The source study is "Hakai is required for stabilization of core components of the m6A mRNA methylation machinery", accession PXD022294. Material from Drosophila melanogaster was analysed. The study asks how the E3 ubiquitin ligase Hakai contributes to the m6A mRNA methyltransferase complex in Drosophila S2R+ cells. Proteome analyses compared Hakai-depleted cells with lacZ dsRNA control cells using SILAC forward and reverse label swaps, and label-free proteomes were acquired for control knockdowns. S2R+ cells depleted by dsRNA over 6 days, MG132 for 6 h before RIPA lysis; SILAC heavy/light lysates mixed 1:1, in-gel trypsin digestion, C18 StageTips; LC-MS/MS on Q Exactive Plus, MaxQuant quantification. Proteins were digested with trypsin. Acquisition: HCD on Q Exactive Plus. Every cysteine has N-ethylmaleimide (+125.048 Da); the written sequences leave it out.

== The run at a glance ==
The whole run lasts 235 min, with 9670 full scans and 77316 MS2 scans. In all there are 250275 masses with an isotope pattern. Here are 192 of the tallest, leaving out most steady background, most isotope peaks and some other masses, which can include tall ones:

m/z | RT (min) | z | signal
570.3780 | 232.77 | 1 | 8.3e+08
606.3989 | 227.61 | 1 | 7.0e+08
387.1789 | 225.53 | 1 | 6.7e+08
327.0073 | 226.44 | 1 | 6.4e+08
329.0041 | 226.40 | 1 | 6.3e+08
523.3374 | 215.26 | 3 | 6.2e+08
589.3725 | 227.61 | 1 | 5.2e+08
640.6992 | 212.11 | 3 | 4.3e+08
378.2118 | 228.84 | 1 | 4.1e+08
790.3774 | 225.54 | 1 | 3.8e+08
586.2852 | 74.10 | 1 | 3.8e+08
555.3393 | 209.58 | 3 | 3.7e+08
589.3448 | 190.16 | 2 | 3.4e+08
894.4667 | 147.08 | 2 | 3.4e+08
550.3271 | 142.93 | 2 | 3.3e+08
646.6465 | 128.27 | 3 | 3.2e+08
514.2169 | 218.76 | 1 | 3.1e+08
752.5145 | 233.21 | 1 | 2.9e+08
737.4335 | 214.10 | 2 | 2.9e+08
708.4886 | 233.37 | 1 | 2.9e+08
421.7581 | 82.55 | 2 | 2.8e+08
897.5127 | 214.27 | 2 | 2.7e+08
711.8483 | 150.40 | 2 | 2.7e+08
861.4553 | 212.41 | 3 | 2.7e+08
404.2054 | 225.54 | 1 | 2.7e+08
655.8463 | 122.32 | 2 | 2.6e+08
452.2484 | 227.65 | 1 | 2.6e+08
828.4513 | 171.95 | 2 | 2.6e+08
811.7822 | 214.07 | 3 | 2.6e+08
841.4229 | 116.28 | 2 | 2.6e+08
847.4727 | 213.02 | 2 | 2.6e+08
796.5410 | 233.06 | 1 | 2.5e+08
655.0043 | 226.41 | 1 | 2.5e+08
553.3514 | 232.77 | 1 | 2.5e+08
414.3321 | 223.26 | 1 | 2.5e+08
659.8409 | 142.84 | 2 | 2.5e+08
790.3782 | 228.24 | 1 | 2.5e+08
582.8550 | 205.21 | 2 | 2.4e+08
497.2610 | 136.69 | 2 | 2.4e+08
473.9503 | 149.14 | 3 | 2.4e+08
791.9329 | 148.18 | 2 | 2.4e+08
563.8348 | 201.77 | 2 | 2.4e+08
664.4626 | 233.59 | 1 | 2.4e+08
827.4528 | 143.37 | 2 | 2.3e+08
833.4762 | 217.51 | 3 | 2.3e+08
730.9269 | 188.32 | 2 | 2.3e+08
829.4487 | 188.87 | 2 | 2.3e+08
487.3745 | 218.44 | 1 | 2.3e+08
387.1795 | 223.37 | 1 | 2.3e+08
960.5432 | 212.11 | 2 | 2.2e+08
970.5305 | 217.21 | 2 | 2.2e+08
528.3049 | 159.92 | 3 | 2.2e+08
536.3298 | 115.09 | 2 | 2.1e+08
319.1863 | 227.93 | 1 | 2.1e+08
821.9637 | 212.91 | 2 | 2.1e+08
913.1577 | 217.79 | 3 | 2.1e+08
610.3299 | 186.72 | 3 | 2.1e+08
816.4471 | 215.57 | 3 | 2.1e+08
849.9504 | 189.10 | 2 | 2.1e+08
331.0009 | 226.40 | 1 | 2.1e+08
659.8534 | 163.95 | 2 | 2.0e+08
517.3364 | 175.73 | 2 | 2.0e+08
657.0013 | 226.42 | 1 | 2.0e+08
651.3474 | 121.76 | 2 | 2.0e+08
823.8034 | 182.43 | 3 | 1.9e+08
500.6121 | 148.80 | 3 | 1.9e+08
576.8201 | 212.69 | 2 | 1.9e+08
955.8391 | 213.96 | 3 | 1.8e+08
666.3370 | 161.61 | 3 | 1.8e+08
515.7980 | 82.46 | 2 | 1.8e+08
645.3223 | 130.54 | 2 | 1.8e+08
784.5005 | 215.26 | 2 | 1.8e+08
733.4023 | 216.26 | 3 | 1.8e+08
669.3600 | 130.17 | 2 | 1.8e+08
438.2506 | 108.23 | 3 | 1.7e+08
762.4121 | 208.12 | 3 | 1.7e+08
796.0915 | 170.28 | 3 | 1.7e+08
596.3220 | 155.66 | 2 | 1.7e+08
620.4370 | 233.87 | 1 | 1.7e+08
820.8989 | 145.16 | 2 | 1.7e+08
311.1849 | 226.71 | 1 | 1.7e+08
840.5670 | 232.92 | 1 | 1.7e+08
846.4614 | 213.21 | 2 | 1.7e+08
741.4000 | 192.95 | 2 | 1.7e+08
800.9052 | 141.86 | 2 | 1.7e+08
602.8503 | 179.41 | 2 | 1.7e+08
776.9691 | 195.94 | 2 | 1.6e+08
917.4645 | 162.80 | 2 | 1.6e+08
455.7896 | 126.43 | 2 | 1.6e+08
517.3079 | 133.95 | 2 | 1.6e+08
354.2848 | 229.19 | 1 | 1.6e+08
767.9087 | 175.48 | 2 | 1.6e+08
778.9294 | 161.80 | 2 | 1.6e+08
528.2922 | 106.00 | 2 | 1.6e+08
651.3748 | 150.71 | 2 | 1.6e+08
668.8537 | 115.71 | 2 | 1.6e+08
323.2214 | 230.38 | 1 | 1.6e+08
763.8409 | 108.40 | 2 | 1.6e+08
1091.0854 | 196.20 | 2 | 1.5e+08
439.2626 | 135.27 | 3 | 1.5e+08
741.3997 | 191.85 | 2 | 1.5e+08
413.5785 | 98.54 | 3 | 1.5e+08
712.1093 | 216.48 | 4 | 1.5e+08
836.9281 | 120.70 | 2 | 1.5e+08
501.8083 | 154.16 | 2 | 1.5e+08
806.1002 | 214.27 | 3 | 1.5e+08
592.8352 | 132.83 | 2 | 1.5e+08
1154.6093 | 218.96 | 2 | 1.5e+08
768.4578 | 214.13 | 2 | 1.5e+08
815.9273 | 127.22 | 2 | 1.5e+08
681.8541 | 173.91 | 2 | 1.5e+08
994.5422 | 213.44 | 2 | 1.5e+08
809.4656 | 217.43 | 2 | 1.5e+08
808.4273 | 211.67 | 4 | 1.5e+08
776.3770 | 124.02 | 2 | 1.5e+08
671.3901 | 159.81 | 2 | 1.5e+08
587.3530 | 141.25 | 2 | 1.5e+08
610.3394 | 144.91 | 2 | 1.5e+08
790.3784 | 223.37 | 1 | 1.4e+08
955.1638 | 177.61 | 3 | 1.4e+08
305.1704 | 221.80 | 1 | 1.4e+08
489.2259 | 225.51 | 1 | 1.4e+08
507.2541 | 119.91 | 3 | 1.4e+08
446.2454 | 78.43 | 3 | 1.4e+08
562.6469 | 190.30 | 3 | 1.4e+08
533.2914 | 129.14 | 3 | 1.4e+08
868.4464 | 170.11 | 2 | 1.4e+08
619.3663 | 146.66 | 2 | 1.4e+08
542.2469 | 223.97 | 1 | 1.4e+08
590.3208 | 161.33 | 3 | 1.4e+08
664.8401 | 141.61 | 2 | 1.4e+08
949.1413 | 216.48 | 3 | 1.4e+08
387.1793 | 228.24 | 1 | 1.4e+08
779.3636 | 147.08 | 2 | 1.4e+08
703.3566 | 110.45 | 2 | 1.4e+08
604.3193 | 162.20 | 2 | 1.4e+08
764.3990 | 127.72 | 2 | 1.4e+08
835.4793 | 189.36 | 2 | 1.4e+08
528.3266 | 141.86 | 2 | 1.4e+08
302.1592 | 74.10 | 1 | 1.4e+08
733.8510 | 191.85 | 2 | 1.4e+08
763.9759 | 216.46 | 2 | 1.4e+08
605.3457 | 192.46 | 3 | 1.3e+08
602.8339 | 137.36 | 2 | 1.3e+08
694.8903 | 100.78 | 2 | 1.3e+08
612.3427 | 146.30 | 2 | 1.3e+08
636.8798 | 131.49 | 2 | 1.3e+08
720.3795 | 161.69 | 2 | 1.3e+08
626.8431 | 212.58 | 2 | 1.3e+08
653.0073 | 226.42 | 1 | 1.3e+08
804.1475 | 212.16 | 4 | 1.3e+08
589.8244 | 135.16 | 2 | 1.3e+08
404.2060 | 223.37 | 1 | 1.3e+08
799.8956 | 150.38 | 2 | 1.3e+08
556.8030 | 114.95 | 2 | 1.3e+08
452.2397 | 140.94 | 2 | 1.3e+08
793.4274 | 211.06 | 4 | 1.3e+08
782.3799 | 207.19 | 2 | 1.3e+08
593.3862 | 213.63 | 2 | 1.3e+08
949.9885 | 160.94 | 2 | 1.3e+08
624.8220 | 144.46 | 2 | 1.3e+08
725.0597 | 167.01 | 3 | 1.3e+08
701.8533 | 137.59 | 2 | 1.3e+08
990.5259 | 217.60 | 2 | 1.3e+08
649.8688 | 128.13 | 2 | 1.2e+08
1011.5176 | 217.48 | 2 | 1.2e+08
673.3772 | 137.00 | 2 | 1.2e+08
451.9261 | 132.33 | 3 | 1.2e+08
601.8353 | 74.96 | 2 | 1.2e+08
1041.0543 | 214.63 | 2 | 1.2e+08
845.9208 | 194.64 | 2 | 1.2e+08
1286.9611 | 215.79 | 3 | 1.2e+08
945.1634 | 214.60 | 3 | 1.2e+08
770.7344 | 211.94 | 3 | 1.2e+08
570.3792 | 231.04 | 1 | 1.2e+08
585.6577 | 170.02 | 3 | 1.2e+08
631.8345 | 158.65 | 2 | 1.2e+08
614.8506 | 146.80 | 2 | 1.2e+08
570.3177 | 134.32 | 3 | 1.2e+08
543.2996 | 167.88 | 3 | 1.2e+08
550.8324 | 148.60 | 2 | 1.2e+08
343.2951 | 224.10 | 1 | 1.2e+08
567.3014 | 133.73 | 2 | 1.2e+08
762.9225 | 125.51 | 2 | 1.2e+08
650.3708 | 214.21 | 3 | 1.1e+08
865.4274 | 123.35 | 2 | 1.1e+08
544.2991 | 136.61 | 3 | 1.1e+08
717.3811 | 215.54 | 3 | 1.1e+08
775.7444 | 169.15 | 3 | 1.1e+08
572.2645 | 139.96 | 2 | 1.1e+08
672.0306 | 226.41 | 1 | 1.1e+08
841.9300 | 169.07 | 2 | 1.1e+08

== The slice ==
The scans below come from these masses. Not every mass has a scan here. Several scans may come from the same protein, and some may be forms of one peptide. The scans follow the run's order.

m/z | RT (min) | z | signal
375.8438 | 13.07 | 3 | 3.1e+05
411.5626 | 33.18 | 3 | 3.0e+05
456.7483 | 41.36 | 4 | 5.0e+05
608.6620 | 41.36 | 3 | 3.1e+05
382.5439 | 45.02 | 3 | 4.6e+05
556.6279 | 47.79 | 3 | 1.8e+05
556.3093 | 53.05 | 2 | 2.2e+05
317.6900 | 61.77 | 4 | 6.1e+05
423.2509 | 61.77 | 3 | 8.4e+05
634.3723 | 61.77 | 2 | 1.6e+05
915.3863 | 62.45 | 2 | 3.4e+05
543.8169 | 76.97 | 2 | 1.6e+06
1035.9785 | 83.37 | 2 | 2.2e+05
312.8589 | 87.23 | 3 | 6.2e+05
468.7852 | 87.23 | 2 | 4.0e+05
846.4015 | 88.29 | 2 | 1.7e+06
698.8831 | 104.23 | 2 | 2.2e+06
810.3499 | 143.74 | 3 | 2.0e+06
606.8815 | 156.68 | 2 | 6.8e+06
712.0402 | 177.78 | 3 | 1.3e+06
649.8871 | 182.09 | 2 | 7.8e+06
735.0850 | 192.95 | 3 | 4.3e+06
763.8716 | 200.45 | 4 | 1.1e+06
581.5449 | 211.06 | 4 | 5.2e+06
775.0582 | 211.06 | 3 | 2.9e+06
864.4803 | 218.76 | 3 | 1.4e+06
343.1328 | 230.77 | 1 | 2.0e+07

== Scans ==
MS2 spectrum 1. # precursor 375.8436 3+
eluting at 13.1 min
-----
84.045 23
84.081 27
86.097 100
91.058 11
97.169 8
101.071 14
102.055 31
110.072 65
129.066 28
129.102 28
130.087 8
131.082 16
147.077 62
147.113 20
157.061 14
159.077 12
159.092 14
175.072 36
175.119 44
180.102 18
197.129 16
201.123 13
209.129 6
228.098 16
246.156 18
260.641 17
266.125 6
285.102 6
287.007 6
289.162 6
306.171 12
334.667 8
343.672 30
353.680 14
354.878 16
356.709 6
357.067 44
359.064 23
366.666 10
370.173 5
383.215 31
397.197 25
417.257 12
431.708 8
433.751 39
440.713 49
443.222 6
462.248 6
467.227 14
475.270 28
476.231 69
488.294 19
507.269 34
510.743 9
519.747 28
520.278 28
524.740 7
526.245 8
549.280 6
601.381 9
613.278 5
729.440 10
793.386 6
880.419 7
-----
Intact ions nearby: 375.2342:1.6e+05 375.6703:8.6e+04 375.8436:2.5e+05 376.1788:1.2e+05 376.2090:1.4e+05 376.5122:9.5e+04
Candidate: SSASSWHHAR
Certainty: near certain
Fragment assignments: 175.119 is y1; 246.156 is y2; 383.215 is y3; 520.278 is y4; 260.641 is y4²⁺; 353.680 is y5²⁺; 793.386 is y6; 397.197 is y6²⁺; 880.419 is y7; 440.713 is y7²⁺; 476.231 is y8²⁺; 519.747 is y9²⁺; 175.072 is b2; 431.708 is y7-H2O²⁺; 467.227 is y8-H2O²⁺; 510.743 is y9-H2O²⁺; 157.061 is b2-H2O; 228.098 is b3-H2O; 147.077 is a2; 370.173 is precursor-NH3³⁺; 131.082 is internal SA-CO; 159.077 is internal SA; 110.072 is imm. H; 159.092 is imm. W
Further peaks fit a co-eluting peptide: LM(+15.99)HQLANRK, charge 3, m/z 376.21; its peaks: 147.113 is y1; 417.257 is y3; 488.294 is y4; 526.245 is b4; 601.381 is y5; 729.440 is y6

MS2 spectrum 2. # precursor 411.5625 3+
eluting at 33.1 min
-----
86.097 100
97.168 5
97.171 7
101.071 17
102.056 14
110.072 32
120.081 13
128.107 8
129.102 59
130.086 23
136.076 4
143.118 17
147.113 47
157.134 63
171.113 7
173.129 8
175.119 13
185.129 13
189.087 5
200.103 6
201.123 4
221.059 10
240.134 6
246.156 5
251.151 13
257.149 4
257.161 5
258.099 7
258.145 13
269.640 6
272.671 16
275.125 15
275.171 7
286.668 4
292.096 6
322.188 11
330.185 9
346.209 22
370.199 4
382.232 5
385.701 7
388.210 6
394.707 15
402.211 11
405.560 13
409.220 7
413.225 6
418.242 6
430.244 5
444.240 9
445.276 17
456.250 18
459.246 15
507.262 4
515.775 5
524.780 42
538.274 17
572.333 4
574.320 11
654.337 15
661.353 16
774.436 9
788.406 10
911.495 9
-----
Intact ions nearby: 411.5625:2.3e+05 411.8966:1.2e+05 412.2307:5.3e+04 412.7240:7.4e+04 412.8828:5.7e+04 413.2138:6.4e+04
Candidate: ALHHLSEVAQK
Certainty: near certain
Fragment assignments: 147.113 is y1; 275.171 is y2; 346.209 is y3; 445.276 is y4; 574.320 is y5; 661.353 is y6; 774.436 is y7; 911.495 is y8; 456.250 is y8²⁺; 524.780 is y9²⁺; 185.129 is b2; 322.188 is b3; 459.246 is b4; 572.333 is b5; 286.668 is b5²⁺; 330.185 is b6²⁺; 788.406 is b7; 394.707 is b7²⁺; 444.240 is b8²⁺; 129.102 is y1-H2O; 130.086 is y1-NH3; 257.161 is y2-H2O; 258.145 is y2-NH3; 515.775 is y9-H2O²⁺; 385.701 is b7-H2O²⁺; 157.134 is a2; 405.560 is precursor-H2O³⁺; 143.118 is internal VA-CO; 171.113 is internal VA; 173.129 is internal LS-CO; 200.103 is internal AQ; 201.123 is internal LS; 251.151 is internal LH; 275.125 is internal HH; 388.210 is internal LHH; 86.097 is imm. L/I; 101.071 is imm. Q; 102.056 is imm. E; 110.072 is imm. H

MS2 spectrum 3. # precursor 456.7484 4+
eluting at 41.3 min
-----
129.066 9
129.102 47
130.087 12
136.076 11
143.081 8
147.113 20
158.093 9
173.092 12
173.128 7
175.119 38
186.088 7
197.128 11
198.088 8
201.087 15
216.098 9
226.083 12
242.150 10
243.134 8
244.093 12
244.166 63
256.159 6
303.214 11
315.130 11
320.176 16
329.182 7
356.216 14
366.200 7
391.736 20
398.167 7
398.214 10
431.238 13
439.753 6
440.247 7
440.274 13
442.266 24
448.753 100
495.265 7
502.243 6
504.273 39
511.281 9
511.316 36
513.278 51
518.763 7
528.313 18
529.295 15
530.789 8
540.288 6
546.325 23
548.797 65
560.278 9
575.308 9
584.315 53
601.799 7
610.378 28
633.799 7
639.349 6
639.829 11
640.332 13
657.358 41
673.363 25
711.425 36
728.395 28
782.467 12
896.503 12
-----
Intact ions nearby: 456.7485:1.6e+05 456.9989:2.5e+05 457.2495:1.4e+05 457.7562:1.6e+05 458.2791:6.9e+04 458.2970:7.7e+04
Candidate: KLEASQAAENATVAHKR
Certainty: near certain
Fragment assignments: 175.119 is y1; 303.214 is y2; 440.274 is y3; 256.159 is y4²⁺; 610.378 is y5; 711.425 is y6; 356.216 is y6²⁺; 782.467 is y7; 391.736 is y7²⁺; 896.503 is y8; 448.753 is y8²⁺; 513.278 is y9²⁺; 548.797 is y10²⁺; 366.200 is y10³⁺; 584.315 is y11²⁺; 442.266 is b4; 529.295 is b5; 657.358 is b6; 329.182 is b6²⁺; 728.395 is b7; 158.093 is y1-NH3; 439.753 is y8-H2O²⁺; 440.247 is y8-NH3²⁺; 504.273 is y9-H2O²⁺; 540.288 is y10-NH3²⁺; 575.308 is y11-H2O²⁺; 639.829 is y12-NH3²⁺; 639.349 is b6-H2O; 640.332 is b6-NH3; 320.176 is b6-H2O²⁺; 143.081 is internal AA; 173.092 is internal AT; 186.088 is internal NA; 198.088 is internal SQ-H2O; 201.087 is internal EA; 216.098 is internal SQ; 226.083 is internal EN-H2O; 243.134 is internal LE; 244.093 is internal EN; 315.130 is internal AEN

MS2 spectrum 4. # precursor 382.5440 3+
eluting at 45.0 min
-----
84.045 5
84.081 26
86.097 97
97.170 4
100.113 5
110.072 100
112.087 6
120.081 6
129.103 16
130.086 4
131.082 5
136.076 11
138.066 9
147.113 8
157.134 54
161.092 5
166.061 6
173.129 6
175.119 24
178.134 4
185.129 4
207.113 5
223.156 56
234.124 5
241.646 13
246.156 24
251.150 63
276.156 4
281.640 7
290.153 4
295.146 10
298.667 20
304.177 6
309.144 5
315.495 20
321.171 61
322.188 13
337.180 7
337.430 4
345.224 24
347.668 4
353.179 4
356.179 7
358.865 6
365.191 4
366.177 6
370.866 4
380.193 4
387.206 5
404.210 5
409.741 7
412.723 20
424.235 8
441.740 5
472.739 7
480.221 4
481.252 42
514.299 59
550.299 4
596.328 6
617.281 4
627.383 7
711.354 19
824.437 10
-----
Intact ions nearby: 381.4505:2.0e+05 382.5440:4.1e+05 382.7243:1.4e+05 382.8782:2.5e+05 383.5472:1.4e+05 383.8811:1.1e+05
Candidate: AIHIDNHVAR
Certainty: near certain
Fragment assignments: 175.119 is y1; 246.156 is y2; 345.224 is y3; 241.646 is y4²⁺; 596.328 is y5; 298.667 is y5²⁺; 711.354 is y6; 356.179 is y6²⁺; 824.437 is y7; 412.723 is y7²⁺; 481.252 is y8²⁺; 321.171 is y8³⁺; 358.865 is y9³⁺; 185.129 is b2; 322.188 is b3; 550.299 is b5; 290.153 is y5-NH3²⁺; 347.668 is y6-NH3²⁺; 404.210 is y7-NH3²⁺; 472.739 is y8-NH3²⁺; 304.177 is b3-H2O; 157.134 is a2; 223.156 is internal IH-CO; 251.150 is internal IH; 366.177 is internal HID; 480.221 is internal HIDN; 86.097 is imm. L/I; 110.072 is imm. H; 112.087 is imm. R-NH3

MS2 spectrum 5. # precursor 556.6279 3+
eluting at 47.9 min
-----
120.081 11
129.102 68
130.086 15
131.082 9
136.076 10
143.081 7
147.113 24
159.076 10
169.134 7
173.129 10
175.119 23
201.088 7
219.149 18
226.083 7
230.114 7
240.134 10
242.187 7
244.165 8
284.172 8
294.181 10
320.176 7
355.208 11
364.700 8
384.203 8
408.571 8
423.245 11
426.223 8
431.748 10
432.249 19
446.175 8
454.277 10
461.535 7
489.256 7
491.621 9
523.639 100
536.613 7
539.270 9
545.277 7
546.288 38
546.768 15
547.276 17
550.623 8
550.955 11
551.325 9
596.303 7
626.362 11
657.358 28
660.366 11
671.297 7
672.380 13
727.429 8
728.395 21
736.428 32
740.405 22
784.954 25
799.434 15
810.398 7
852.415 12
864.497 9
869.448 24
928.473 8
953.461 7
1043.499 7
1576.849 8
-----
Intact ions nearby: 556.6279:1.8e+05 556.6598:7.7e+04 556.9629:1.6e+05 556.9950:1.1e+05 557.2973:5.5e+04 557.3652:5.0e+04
Against scan 3, this peptide measures about 156.10 Da lighter. Recurring here: scan 3's b6 and b7. Shifted by that mass: scan 3's y2 to 147.113 (y1 here), y3 to 284.172 (y2 here), y5 to 454.277 (y4 here), y7 to 626.362 (y6 here), y8 to 740.405 (y7 here).
Candidate: KLEASQAAENATVAHK
Certainty: near certain
Fragment assignments: 147.113 is y1; 284.172 is y2; 355.208 is y3; 454.277 is y4; 626.362 is y6; 740.405 is y7; 869.448 is y8; 242.187 is b2; 657.358 is b6; 728.395 is b7; 364.700 is b7²⁺; 799.434 is b8; 928.473 is b9; 129.102 is y1-H2O; 130.086 is y1-NH3; 852.415 is y8-NH3; 426.223 is y8-H2O²⁺; 320.176 is b6-H2O²⁺; 550.623 is precursor-H2O³⁺; 550.955 is precursor-NH3³⁺

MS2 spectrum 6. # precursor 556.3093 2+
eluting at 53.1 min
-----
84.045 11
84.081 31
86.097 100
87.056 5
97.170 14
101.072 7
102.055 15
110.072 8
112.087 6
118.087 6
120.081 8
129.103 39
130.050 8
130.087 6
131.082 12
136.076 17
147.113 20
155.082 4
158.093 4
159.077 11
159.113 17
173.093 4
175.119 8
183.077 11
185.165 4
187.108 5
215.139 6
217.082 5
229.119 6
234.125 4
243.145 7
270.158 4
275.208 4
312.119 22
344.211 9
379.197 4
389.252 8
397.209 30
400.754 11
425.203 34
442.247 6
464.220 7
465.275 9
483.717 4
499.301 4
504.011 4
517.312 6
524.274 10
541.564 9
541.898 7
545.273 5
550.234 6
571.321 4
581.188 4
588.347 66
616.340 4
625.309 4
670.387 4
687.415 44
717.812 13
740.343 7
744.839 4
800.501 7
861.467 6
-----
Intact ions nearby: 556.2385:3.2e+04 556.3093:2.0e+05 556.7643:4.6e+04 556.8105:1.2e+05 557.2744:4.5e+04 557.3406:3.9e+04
Candidate: (-17.03)-QAEIVAQNKK
Certainty: near certain
Fragment assignments: 147.113 is y1; 275.208 is y2; 389.252 is y3; 517.312 is y4; 588.347 is y5; 687.415 is y6; 344.211 is y6²⁺; 800.501 is y7; 400.754 is y7²⁺; 465.275 is y8²⁺; 183.077 is b2; 312.119 is b3; 425.203 is b4; 524.274 is b5; 129.103 is y1-H2O; 130.087 is y1-NH3; 499.301 is y4-H2O; 571.321 is y5-NH3; 670.387 is y6-NH3; 84.045 is a1; 155.082 is a2; 397.209 is a4; 243.145 is internal NK; 84.081 is imm. K-NH3; 86.097 is imm. L/I; 87.056 is imm. N; 101.072 is imm. Q; 102.055 is imm. E

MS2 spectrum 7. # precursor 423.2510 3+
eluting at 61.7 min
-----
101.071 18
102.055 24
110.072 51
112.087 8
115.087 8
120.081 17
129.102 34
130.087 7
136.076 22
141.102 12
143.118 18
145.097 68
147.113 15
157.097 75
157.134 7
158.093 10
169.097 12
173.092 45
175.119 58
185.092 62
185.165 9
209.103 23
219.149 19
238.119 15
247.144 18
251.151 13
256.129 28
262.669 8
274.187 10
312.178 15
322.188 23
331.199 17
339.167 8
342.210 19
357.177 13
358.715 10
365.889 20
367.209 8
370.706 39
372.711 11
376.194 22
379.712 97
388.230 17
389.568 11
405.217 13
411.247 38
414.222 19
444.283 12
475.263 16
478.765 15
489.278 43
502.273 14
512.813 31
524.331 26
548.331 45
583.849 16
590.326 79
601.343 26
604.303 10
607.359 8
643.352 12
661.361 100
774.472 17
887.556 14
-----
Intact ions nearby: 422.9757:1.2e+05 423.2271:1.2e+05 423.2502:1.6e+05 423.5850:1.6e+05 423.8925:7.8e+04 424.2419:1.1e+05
Candidate: TAAHLLHIVHR
Certainty: near certain
Fragment assignments: 175.119 is y1; 312.178 is y2; 411.247 is y3; 524.331 is y4; 262.669 is y4²⁺; 331.199 is y5²⁺; 774.472 is y6; 887.556 is y7; 444.283 is y7²⁺; 512.813 is y8²⁺; 342.210 is y8³⁺; 548.331 is y9²⁺; 365.889 is y9³⁺; 583.849 is y10²⁺; 389.568 is y10³⁺; 173.092 is b2; 607.359 is b6; 372.711 is b7²⁺; 158.093 is y1-NH3; 145.097 is a2; 322.188 is internal AHL; 110.072 is imm. H; 112.087 is imm. R-NH3

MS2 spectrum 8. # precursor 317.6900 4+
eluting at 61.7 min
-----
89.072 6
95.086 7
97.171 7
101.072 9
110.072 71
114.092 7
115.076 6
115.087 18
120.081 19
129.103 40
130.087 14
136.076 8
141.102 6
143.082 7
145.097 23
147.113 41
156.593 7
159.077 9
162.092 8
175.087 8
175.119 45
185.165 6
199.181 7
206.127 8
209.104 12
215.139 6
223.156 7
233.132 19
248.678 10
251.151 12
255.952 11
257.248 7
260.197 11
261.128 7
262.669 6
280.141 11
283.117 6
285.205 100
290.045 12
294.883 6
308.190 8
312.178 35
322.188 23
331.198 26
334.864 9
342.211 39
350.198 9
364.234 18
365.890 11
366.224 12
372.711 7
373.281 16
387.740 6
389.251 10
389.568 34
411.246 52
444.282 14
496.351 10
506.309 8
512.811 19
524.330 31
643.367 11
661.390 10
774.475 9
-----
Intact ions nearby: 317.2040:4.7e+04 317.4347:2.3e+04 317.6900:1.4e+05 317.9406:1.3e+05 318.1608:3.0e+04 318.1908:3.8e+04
Same neutral mass as scan 7, in a different charge state and at about the same time. Recurring here: that scan's y4²⁺, y5²⁺, y6, y7²⁺, y8²⁺, y8³⁺, y9³⁺ and y10³⁺.
Candidate: TAAHLLHIVHR
Certainty: near certain
Fragment assignments: 175.119 is y1; 312.178 is y2; 156.593 is y2²⁺; 411.246 is y3; 206.127 is y3²⁺; 524.330 is y4; 262.669 is y4²⁺; 661.390 is y5; 331.198 is y5²⁺; 774.475 is y6; 387.740 is y6²⁺; 444.282 is y7²⁺; 512.811 is y8²⁺; 342.211 is y8³⁺; 365.890 is y9³⁺; 389.568 is y10³⁺; 372.711 is b7²⁺; 145.097 is a2; 115.087 is internal AA-CO; 143.082 is internal AA; 209.104 is internal AH; 223.156 is internal HL-CO; 251.151 is internal HL; 280.141 is internal AAH; 322.188 is internal AHL; 364.234 is internal HLL; 110.072 is imm. H; 366.224 is y9³⁺ isotope

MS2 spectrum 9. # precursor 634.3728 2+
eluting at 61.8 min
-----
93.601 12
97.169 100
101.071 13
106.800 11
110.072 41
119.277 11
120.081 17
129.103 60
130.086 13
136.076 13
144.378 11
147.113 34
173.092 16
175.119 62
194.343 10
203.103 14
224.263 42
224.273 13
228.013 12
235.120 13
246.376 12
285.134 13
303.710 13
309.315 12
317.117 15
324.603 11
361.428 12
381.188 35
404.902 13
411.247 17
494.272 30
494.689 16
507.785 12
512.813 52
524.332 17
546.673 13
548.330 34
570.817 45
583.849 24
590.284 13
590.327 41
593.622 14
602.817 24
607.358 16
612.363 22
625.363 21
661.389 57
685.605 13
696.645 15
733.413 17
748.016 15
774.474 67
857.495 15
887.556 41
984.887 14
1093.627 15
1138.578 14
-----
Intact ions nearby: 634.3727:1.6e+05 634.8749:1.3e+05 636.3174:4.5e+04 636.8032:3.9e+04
Same neutral mass as scan 7, in a different charge state and at about the same time. Recurring here: that scan's y1, y3, y4, y6, y7, y8²⁺, y9²⁺ and y10²⁺.
Candidate: TAAHLLHIVHR
Certainty: near certain
Fragment assignments: 175.119 is y1; 411.247 is y3; 524.332 is y4; 661.389 is y5; 774.474 is y6; 887.556 is y7; 512.813 is y8²⁺; 548.330 is y9²⁺; 583.849 is y10²⁺; 173.092 is b2; 381.188 is b4; 494.272 is b5; 607.358 is b6; 857.495 is b8; 1093.627 is b10; 625.363 is precursor-H2O²⁺; 110.072 is imm. H

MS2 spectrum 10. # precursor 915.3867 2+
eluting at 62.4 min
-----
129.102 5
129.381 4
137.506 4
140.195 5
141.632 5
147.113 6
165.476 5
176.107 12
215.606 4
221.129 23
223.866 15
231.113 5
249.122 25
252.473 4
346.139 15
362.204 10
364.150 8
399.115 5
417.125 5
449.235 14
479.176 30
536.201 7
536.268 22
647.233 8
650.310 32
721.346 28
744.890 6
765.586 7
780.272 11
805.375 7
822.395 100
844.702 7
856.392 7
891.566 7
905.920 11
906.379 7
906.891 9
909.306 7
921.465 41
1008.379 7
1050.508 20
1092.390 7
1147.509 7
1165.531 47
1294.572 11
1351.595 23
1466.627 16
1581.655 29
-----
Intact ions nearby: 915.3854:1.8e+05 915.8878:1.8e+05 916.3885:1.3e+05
Candidate: FTDDGEDEVTANSSNTK
Certainty: near certain
Fragment assignments: 147.113 is y1; 362.204 is y3; 449.235 is y4; 536.268 is y5; 650.310 is y6; 721.346 is y7; 822.395 is y8; 921.465 is y9; 1050.508 is y10; 1165.531 is y11; 1294.572 is y12; 1351.595 is y13; 1466.627 is y14; 1581.655 is y15; 249.122 is b2; 364.150 is b3; 479.176 is b4; 536.201 is b5; 780.272 is b7; 909.306 is b8; 1008.379 is b9; 129.102 is y1-H2O; 805.375 is y8-NH3; 231.113 is b2-H2O; 346.139 is b3-H2O; 647.233 is b6-H2O; 221.129 is a2; 906.379 is precursor-H2O²⁺; 417.125 is internal DDGE

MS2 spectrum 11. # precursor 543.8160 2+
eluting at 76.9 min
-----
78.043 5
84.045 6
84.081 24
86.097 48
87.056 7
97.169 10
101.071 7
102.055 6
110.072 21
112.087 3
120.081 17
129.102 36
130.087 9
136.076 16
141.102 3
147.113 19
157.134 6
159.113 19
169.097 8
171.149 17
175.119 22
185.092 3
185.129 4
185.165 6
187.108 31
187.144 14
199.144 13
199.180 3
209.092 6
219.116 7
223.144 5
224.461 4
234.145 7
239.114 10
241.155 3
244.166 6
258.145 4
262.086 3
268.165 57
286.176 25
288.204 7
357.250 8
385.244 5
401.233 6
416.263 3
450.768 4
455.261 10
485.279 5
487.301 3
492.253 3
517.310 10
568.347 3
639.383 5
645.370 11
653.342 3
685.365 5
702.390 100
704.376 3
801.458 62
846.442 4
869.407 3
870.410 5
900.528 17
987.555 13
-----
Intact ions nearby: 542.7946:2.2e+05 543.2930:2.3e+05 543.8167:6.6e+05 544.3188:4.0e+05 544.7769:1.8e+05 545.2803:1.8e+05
Candidate: VSVVGQTQLR
Certainty: near certain
Fragment assignments: 175.119 is y1; 288.204 is y2; 416.263 is y3; 517.310 is y4; 645.370 is y5; 702.390 is y6; 801.458 is y7; 401.233 is y7²⁺; 900.528 is y8; 450.768 is y8²⁺; 987.555 is y9; 187.108 is b2; 286.176 is b3; 385.244 is b4; 685.365 is y6-NH3; 485.279 is y9-H2O²⁺; 169.097 is b2-H2O; 268.165 is b3-H2O; 159.113 is a2; 357.250 is a4; 171.149 is internal VV-CO; 199.144 is internal VV; 84.045 is imm. Q-NH3; 86.097 is imm. L/I; 101.071 is imm. Q; 112.087 is imm. R-NH3

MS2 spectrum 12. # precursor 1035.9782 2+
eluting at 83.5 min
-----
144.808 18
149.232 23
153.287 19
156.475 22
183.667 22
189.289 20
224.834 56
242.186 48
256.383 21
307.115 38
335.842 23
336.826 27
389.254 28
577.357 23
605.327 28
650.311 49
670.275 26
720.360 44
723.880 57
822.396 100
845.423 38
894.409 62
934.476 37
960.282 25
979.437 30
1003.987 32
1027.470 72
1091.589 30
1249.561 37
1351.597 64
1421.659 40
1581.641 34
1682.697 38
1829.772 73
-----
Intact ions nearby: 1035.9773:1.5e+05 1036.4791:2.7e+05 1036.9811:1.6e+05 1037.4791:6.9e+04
Against scan 10, the neutral mass is about 241.18 Da heavier. The peaks in common include scan 10's y6, y8, y13 and y15. Moved by the same mass: scan 10's b3 to 605.327 (b5 here), b4 to 720.360 (b6 here), b9 to 1249.561 (b11 here).
Candidate: IKFTDDGEDEVTANSSNTK
Certainty: very likely
Fragment assignments: 650.311 is y6; 822.396 is y8; 1351.597 is y13; 1581.641 is y15; 1682.697 is y16; 1829.772 is y17; 979.437 is y18²⁺; 242.186 is b2; 389.254 is b3; 605.327 is b5; 720.360 is b6; 1249.561 is b11; 1421.659 is b13; 1027.470 is precursor-NH3²⁺

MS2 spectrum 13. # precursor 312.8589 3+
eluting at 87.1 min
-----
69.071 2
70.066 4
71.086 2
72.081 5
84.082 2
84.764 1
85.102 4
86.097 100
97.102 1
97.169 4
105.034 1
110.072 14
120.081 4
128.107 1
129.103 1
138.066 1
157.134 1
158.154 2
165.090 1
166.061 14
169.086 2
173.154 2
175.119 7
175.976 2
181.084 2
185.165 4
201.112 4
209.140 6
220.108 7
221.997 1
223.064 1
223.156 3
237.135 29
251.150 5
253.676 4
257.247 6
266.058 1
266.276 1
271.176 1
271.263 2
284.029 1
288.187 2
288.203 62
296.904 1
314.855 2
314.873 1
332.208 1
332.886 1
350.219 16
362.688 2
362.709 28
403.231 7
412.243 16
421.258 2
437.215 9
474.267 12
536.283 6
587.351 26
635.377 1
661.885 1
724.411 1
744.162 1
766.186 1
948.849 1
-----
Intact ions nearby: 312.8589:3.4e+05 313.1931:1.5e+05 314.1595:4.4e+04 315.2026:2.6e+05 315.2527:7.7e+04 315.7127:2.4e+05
Candidate: LVHLADIR
Certainty: near certain
Fragment assignments: 175.119 is y1; 288.203 is y2; 403.231 is y3; 474.267 is y4; 587.351 is y5; 724.411 is y6; 362.709 is y6²⁺; 412.243 is y7²⁺; 350.219 is b3; 271.176 is y2-NH3; 332.208 is b3-H2O; 185.165 is a2; 209.140 is internal VH-CO; 223.156 is internal HL-CO; 237.135 is internal VH; 251.150 is internal HL; 421.258 is internal VHLA; 437.215 is internal HLAD; 72.081 is imm. V; 86.097 is imm. L/I; 110.072 is imm. H

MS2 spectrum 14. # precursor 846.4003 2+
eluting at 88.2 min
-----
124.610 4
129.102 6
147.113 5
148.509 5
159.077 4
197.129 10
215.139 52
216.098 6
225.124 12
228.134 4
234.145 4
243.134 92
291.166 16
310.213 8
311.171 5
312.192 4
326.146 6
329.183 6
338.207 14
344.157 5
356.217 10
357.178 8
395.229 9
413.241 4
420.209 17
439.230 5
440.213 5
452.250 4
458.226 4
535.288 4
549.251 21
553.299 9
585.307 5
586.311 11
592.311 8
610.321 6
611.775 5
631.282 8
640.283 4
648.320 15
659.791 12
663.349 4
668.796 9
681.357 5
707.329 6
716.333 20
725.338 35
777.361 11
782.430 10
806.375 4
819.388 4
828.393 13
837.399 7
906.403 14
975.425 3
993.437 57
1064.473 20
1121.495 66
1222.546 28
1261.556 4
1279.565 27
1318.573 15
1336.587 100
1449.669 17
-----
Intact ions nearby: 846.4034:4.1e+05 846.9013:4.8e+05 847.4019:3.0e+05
Candidate: ELIGGTGASEEVEEGSK
Certainty: near certain
Fragment assignments: 147.113 is y1; 234.145 is y2; 291.166 is y3; 420.209 is y4; 549.251 is y5; 648.320 is y6; 777.361 is y7; 906.403 is y8; 993.437 is y9; 1064.473 is y10; 1121.495 is y11; 1222.546 is y12; 611.775 is y12²⁺; 1279.565 is y13; 640.283 is y13²⁺; 1336.587 is y14; 668.796 is y14²⁺; 1449.669 is y15; 725.338 is y15²⁺; 243.134 is b2; 356.217 is b3; 413.241 is b4; 129.102 is y1-H2O; 975.425 is y9-H2O; 1261.556 is y13-H2O; 1318.573 is y14-H2O; 659.791 is y14-H2O²⁺; 716.333 is y15-H2O²⁺; 225.124 is b2-H2O; 338.207 is b3-H2O; 395.229 is b4-H2O; 452.250 is b5-H2O; 553.299 is b6-H2O; 610.321 is b7-H2O; 681.357 is b8-H2O; 215.139 is a2; 837.399 is precursor-H2O²⁺; 159.077 is internal GT; 216.098 is internal GGT; 228.134 is internal IGG; 329.183 is internal IGGT

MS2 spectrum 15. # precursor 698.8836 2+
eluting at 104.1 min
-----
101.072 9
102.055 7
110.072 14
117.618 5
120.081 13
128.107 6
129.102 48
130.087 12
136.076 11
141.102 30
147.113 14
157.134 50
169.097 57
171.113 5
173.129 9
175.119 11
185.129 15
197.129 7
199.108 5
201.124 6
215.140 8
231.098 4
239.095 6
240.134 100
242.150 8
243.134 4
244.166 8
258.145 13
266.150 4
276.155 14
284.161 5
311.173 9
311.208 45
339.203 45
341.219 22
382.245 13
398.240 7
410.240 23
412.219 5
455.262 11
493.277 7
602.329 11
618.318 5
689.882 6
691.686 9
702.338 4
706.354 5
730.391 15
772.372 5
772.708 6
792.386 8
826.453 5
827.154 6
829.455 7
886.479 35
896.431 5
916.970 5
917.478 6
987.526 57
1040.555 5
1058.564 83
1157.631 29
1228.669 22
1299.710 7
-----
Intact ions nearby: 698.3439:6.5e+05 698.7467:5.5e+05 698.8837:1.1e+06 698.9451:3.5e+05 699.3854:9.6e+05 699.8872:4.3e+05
Candidate: PAAVATGVQFGGPPK
Certainty: near certain
Fragment assignments: 147.113 is y1; 244.166 is y2; 341.219 is y3; 398.240 is y4; 455.262 is y5; 602.329 is y6; 730.391 is y7; 829.455 is y8; 886.479 is y9; 987.526 is y10; 1058.564 is y11; 1157.631 is y12; 1228.669 is y13; 1299.710 is y14; 169.097 is b2; 240.134 is b3; 339.203 is b4; 410.240 is b5; 129.102 is y1-H2O; 130.087 is y1-NH3; 1040.555 is y11-H2O; 493.277 is b6-H2O; 141.102 is a2; 311.208 is a4; 382.245 is a5; 689.882 is precursor-H2O²⁺; 171.113 is internal AV; 242.150 is internal AAV; 258.145 is internal TGV; 101.072 is imm. Q; 120.081 is imm. F

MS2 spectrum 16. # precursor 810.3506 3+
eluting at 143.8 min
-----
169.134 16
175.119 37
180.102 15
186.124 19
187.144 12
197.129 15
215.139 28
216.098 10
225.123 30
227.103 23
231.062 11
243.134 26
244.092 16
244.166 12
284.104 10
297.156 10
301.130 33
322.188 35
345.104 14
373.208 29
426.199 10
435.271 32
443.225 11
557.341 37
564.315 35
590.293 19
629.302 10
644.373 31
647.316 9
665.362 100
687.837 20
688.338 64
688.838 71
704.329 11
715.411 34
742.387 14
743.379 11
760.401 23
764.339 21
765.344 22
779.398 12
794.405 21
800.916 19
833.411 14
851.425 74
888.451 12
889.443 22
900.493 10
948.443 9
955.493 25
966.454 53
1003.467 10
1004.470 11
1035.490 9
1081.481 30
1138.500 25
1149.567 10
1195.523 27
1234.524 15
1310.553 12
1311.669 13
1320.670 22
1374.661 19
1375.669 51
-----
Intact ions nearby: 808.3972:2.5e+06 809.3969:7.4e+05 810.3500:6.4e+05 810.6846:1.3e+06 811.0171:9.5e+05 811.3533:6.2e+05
Candidate: GKEQFGLEDDDGGDDGETELFR
Certainty: near certain
Fragment assignments: 175.119 is y1; 322.188 is y2; 435.271 is y3; 564.315 is y4; 665.362 is y5; 794.405 is y6; 851.425 is y7; 966.454 is y8; 1081.481 is y9; 1138.500 is y10; 1195.523 is y11; 1310.553 is y12; 186.124 is b2; 443.225 is b4; 590.293 is b5; 647.316 is b6; 760.401 is b7; 889.443 is b8; 1004.470 is b9; 1234.524 is b11; 833.411 is y7-H2O; 948.443 is y8-H2O; 297.156 is b3-H2O; 426.199 is b4-NH3; 629.302 is b6-H2O; 742.387 is b7-H2O; 743.379 is b7-NH3; 215.139 is internal LE-CO; 225.123 is internal LE-H2O; 231.062 is internal DD; 243.134 is internal LE; 345.104 is internal DDGG

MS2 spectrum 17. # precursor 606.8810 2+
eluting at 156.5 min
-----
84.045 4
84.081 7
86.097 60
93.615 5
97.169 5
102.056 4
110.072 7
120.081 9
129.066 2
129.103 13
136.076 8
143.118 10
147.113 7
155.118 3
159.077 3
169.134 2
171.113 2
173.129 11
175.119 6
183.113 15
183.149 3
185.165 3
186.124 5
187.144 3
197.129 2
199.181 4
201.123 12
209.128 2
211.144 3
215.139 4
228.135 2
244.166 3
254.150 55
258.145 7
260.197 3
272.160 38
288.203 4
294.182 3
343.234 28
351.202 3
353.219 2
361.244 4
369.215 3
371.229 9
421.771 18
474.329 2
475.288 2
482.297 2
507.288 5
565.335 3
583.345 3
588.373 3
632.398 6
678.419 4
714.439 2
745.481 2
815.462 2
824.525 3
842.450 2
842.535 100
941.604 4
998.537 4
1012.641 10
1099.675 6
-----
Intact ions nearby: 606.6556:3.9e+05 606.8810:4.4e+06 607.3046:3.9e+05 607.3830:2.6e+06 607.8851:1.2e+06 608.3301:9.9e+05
Candidate: ISAVPLGTITLK
Certainty: near certain
Fragment assignments: 147.113 is y1; 260.197 is y2; 361.244 is y3; 474.329 is y4; 632.398 is y6; 745.481 is y7; 842.535 is y8; 421.771 is y8²⁺; 941.604 is y9; 1012.641 is y10; 1099.675 is y11; 201.123 is b2; 272.160 is b3; 371.229 is b4; 129.103 is y1-H2O; 343.234 is y3-H2O; 824.525 is y8-H2O; 183.113 is b2-H2O; 254.150 is b3-H2O; 353.219 is b4-H2O; 173.129 is a2; 244.166 is a3; 143.118 is internal AV-CO; 159.077 is internal SA; 169.134 is internal VP-CO; 171.113 is internal AV; 183.149 is internal PL-CO; 187.144 is internal TI-CO; 197.129 is internal VP; 211.144 is internal PL; 215.139 is internal TI; 258.145 is internal SAV; 369.215 is internal PLGT; 482.297 is internal PLGTI; 583.345 is internal PLGTIT; 84.081 is imm. K-NH3; 86.097 is imm. L/I

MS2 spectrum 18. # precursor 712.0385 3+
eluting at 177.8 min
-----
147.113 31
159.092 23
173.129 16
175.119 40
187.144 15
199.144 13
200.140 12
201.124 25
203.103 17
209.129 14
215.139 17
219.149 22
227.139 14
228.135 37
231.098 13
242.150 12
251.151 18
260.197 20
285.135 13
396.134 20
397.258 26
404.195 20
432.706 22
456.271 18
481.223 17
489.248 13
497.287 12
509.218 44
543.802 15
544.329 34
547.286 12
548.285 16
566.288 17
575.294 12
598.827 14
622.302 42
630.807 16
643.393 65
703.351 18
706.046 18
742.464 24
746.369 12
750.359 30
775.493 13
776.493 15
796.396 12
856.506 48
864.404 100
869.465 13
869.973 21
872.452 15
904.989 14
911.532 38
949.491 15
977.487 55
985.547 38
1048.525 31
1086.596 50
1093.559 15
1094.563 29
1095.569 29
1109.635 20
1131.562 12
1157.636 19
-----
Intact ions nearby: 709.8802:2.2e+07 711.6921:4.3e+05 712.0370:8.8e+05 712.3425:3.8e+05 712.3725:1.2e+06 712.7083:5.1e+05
Candidate: (-17.03)-QM(+15.99)HLIQGGLATENVVFHLK
Certainty: near certain
Fragment assignments: 147.113 is y1; 260.197 is y2; 397.258 is y3; 544.329 is y4; 643.393 is y5; 742.464 is y6; 856.506 is y7; 985.547 is y8; 1086.596 is y9; 543.802 is y9²⁺; 1157.636 is y10; 396.134 is b3; 509.218 is b4; 622.302 is b5; 750.359 is b6; 404.195 is b7²⁺; 864.404 is b8; 432.706 is b8²⁺; 977.487 is b9; 489.248 is b9²⁺; 1048.525 is b10; 575.294 is b11²⁺; 746.369 is b14²⁺; 1131.562 is b11-H2O; 566.288 is b11-H2O²⁺; 630.807 is b12-H2O²⁺; 481.223 is a4; 949.491 is a9; 706.046 is precursor-H2O³⁺; 199.144 is internal VV; 203.103 is internal TE-CO; 228.135 is internal GGL; 231.098 is internal TE; 242.150 is internal IQ; 251.151 is internal HL; 285.135 is internal FH; 497.287 is internal VFHL

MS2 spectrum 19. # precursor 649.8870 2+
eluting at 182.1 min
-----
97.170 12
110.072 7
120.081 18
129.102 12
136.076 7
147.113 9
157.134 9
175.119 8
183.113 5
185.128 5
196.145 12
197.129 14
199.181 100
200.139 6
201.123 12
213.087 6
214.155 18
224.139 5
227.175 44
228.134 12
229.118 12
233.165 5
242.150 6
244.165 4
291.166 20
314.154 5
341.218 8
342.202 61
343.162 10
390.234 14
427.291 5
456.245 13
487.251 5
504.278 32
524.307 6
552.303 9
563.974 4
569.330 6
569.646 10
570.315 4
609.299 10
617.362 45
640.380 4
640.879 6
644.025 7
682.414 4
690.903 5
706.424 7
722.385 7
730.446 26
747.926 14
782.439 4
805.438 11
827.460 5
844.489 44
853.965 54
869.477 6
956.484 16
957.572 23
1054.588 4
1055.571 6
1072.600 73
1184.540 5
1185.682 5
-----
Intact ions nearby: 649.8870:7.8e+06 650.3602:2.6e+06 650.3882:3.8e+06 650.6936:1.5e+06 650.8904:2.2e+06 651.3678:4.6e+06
Candidate: LLDLNLINVGSK
Certainty: near certain
Fragment assignments: 147.113 is y1; 291.166 is y3; 390.234 is y4; 504.278 is y5; 617.362 is y6; 730.446 is y7; 844.489 is y8; 957.572 is y9; 1072.600 is y10; 1185.682 is y11; 227.175 is b2; 342.202 is b3; 569.330 is b5; 682.414 is b6; 129.102 is y1-H2O; 487.251 is y5-NH3; 827.460 is y8-NH3; 1054.588 is y10-H2O; 1055.571 is y10-NH3; 552.303 is b5-NH3; 199.181 is a2; 640.879 is precursor-H2O²⁺; 200.139 is internal LN-CO; 201.123 is internal LD-CO; 228.134 is internal LN; 229.118 is internal LD; 341.218 is internal LNL; 343.162 is internal DLN; 456.245 is internal LDLN

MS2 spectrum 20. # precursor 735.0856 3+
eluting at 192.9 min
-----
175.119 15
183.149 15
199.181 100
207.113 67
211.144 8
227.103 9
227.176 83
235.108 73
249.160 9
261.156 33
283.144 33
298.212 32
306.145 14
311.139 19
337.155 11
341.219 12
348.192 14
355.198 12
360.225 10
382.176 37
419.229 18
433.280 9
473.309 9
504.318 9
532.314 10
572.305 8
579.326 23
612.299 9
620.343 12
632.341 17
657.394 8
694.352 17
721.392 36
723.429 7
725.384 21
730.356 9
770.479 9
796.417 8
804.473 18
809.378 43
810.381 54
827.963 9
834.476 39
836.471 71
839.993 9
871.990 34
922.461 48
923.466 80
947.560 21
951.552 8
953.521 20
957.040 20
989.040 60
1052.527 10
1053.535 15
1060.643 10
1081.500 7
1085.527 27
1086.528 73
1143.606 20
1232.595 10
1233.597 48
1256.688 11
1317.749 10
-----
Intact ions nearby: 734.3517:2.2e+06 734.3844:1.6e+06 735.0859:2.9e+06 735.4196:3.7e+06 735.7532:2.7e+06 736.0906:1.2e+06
Candidate: LLAYAPEKEQLLLTM(+15.99)LVNK
Certainty: near certain
Fragment assignments: 261.156 is y2; 360.225 is y3; 473.309 is y4; 620.343 is y5; 721.392 is y6; 834.476 is y7; 947.560 is y8; 1060.643 is y9; 1317.749 is y11; 723.429 is y12²⁺; 836.471 is y14²⁺; 871.990 is y15²⁺; 953.521 is y16²⁺; 989.040 is y17²⁺; 227.176 is b2; 298.212 is b3; 532.314 is b5; 1143.606 is b10; 572.305 is b10²⁺; 1256.688 is b11; 657.394 is y6-CH4SO; 770.479 is y7-CH4SO; 804.473 is y14-CH4SO²⁺; 827.963 is y14-NH3²⁺; 839.993 is y15-CH4SO²⁺; 957.040 is y17-CH4SO²⁺; 199.181 is a2; 504.318 is a5; 306.145 is internal AYA; 348.192 is internal LAY; 355.198 is internal PEK; 419.229 is internal LAYA; 612.299 is internal PEKEQ; 725.384 is internal PEKEQL
Further peaks fit a co-eluting peptide: AYFYLDDSGIFR, charge 2, m/z 733.85; its peaks: 175.119 is y1; 235.108 is b2; 382.176 is b3; 579.326 is y5; 694.352 is y6; 809.378 is y7; 922.461 is y8; 1085.527 is y9; 1232.595 is y10

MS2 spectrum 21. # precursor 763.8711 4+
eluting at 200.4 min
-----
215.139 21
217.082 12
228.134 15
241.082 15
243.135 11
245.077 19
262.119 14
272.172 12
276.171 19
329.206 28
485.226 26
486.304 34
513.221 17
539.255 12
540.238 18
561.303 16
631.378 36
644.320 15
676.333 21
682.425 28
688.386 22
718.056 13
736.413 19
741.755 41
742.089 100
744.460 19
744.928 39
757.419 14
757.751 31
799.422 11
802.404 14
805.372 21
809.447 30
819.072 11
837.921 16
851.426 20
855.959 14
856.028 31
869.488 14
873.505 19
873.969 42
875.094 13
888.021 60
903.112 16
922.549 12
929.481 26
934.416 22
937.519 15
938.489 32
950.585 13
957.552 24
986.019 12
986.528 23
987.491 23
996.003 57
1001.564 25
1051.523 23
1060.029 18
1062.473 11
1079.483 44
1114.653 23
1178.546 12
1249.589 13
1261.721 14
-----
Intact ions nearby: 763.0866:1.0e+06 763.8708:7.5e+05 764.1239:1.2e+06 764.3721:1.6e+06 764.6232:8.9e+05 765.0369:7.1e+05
Candidate: FKEGVDEEQDEEELNFLQELGGEIKK
Certainty: near certain
Fragment assignments: 631.378 is y6; 744.460 is y7; 873.505 is y8; 1001.564 is y9; 1114.653 is y10; 1261.721 is y11; 688.386 is y12²⁺; 744.928 is y13²⁺; 809.447 is y14²⁺; 873.969 is y15²⁺; 938.489 is y16²⁺; 996.003 is y17²⁺; 1060.029 is y18²⁺; 276.171 is b2; 561.303 is b5; 676.333 is b6; 805.372 is b7; 934.416 is b8; 1062.473 is b9; 736.413 is y13-NH3²⁺; 929.481 is y16-H2O²⁺; 987.491 is y17-NH3²⁺; 1051.523 is y18-NH3²⁺; 228.134 is internal LGG

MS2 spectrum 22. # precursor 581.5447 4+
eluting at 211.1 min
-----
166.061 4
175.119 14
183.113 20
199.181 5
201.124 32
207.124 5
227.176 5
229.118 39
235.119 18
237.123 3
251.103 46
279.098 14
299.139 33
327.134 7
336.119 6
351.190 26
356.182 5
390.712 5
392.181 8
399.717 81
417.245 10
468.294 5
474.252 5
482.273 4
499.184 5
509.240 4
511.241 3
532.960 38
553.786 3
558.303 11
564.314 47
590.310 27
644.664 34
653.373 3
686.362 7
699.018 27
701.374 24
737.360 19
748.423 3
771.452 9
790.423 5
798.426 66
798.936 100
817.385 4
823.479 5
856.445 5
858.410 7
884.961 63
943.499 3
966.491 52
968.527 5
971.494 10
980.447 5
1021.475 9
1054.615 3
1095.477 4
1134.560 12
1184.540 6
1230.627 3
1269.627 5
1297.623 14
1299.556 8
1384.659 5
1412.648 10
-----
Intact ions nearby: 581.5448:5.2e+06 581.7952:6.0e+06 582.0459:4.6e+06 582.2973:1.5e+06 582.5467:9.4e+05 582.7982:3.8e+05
Candidate: IDYYGDPLRDFGLPHFLER
Certainty: near certain
Fragment assignments: 175.119 is y1; 417.245 is y3; 564.314 is y4; 701.374 is y5; 351.190 is y5²⁺; 798.426 is y6; 399.717 is y6²⁺; 968.527 is y8; 558.303 is y9²⁺; 1230.627 is y10; 798.936 is y13²⁺; 532.960 is y13³⁺; 856.445 is y14²⁺; 884.961 is y15²⁺; 590.310 is y15³⁺; 966.491 is y16²⁺; 644.664 is y16³⁺; 699.018 is y17³⁺; 737.360 is y18³⁺; 229.118 is b2; 392.181 is b3; 1412.648 is b12; 390.712 is y6-H2O²⁺; 790.423 is y13-NH3²⁺; 201.124 is a2; 1384.659 is a12; 207.124 is internal PH-CO; 235.119 is internal PH; 251.103 is internal DY-CO; 279.098 is internal DY; 299.139 is internal YY-CO; 327.134 is internal YY; 336.119 is internal YGD; 482.273 is internal DPLR; 499.184 is internal DYYG; 686.362 is internal PLRDFG

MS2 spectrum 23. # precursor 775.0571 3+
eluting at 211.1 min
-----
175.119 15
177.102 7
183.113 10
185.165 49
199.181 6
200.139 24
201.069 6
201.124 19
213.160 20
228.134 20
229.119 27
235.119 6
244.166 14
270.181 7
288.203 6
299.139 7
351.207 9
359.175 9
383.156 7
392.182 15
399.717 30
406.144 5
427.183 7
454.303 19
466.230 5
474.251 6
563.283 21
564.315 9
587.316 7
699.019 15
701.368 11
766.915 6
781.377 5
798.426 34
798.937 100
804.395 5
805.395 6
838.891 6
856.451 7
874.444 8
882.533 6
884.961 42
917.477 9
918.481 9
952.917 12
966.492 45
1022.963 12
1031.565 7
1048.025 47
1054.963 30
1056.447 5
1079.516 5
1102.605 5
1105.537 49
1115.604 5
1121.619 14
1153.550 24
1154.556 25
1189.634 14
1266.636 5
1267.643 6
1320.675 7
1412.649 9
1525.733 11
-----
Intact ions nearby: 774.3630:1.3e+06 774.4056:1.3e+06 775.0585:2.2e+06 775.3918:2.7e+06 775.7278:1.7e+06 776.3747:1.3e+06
Same neutral mass as scan 22, at another charge and at about the same time. The peaks in common include scan 22's y5, y6, y6²⁺, y13²⁺, y14²⁺, y15²⁺, y16²⁺ and y17³⁺.
Candidate: IDYYGDPLRDFGLPHFLER
Certainty: near certain
Fragment assignments: 175.119 is y1; 564.315 is y4; 701.368 is y5; 798.426 is y6; 399.717 is y6²⁺; 1115.604 is y9; 798.937 is y13²⁺; 856.451 is y14²⁺; 884.961 is y15²⁺; 966.492 is y16²⁺; 1048.025 is y17²⁺; 699.019 is y17³⁺; 1105.537 is y18²⁺; 229.119 is b2; 392.182 is b3; 1412.649 is b12; 1525.733 is b13; 201.124 is a2; 235.119 is internal PH

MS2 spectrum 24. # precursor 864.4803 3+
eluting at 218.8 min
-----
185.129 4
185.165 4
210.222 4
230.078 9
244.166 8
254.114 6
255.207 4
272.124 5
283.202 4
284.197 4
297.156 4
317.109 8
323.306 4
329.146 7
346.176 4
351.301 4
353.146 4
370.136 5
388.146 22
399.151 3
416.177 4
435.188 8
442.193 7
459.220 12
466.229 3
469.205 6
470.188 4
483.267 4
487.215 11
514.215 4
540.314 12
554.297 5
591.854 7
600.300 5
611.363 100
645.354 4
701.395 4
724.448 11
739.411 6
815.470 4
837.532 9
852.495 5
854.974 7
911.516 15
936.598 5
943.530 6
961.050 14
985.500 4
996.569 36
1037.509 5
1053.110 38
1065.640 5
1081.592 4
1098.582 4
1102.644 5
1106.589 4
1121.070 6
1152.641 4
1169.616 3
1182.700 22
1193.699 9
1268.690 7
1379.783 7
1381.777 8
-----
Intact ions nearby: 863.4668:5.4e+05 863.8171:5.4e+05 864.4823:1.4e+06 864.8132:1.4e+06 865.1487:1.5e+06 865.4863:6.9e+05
Candidate: ASNDVIAVLTDLWQEVLLPPNRK
Certainty: near certain
Fragment assignments: 611.363 is y5; 724.448 is y6; 837.532 is y7; 936.598 is y8; 1065.640 is y9; 1193.699 is y10; 1379.783 is y11; 854.974 is y14²⁺; 911.516 is y15²⁺; 961.050 is y16²⁺; 996.569 is y17²⁺; 1053.110 is y18²⁺; 1102.644 is y19²⁺; 388.146 is b4; 487.215 is b5; 600.300 is b6; 370.136 is b4-H2O; 469.205 is b5-H2O; 470.188 is b5-NH3; 459.220 is a5; 185.129 is internal IA; 230.078 is internal ND; 284.197 is internal VIA; 317.109 is internal SND; 329.146 is internal NDV; 416.177 is internal SNDV

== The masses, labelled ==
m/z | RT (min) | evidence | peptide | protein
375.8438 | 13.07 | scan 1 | SSASSWHHAR | Noc1
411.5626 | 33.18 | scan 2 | ALHHLSEVAQK | Noc1
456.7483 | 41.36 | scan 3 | KLEASQAAENATVAHKR | Noc1
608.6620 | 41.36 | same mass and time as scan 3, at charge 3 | KLEASQAAENATVAHKR | Noc1
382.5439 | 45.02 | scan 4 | AIHIDNHVAR | Noc1
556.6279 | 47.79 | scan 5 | KLEASQAAENATVAHK | Noc1
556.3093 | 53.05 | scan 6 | (-17.03)-QAEIVAQNKK | Noc1
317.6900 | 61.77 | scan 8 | TAAHLLHIVHR | Noc1
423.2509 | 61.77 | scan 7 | TAAHLLHIVHR | Noc1
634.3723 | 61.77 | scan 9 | TAAHLLHIVHR | Noc1
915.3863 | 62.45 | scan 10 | FTDDGEDEVTANSSNTK | Noc1
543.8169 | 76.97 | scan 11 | VSVVGQTQLR | svr
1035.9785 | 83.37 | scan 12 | IKFTDDGEDEVTANSSNTK | Noc1
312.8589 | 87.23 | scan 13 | LVHLADIR | Noc1
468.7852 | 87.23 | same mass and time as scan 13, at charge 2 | LVHLADIR | Noc1
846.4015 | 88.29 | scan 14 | ELIGGTGASEEVEEGSK | Noc1
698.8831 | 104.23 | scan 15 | PAAVATGVQFGGPPK | Noc1
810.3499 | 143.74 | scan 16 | GKEQFGLEDDDGGDDGETELFR | svr
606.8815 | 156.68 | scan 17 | ISAVPLGTITLK | svr
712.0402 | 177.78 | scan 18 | (-17.03)-QM(+15.99)HLIQGGLATENVVFHLK | svr
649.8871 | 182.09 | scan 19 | LLDLNLINVGSK | Noc1
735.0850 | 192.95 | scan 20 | LLAYAPEKEQLLLTM(+15.99)LVNK | Noc1
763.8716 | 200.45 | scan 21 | FKEGVDEEQDEEELNFLQELGGEIKK | Noc1
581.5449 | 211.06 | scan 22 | IDYYGDPLRDFGLPHFLER | Noc1
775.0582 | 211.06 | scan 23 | IDYYGDPLRDFGLPHFLER | Noc1
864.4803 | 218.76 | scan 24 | ASNDVIAVLTDLWQEVLLPPNRK | Noc1
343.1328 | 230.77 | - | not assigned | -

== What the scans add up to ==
- Scans 1, 2, 3, 4, 5, 6, 7, 8, 9, 10, 12, 13, 14, 15, 19, 20, 21, 22, 23 and 24: 17 peptides of Nucleolar complex protein 1 (Noc1, Q9VTE6). These scans cover residues 2-16, 147-165, 334-356, 427-445, 457-467, 573-580, 611-643, 679-695, 741-750, 810-828, 836-852, 888-897 and 941-966 of its 1174 residues.
- Scans 11, 16, 17 and 18: 4 peptides of Carboxypeptidase D (svr, P42787). These scans cover residues 1241-1250, 1261-1272, 1284-1302 and 1358-1379 of its 1406 residues.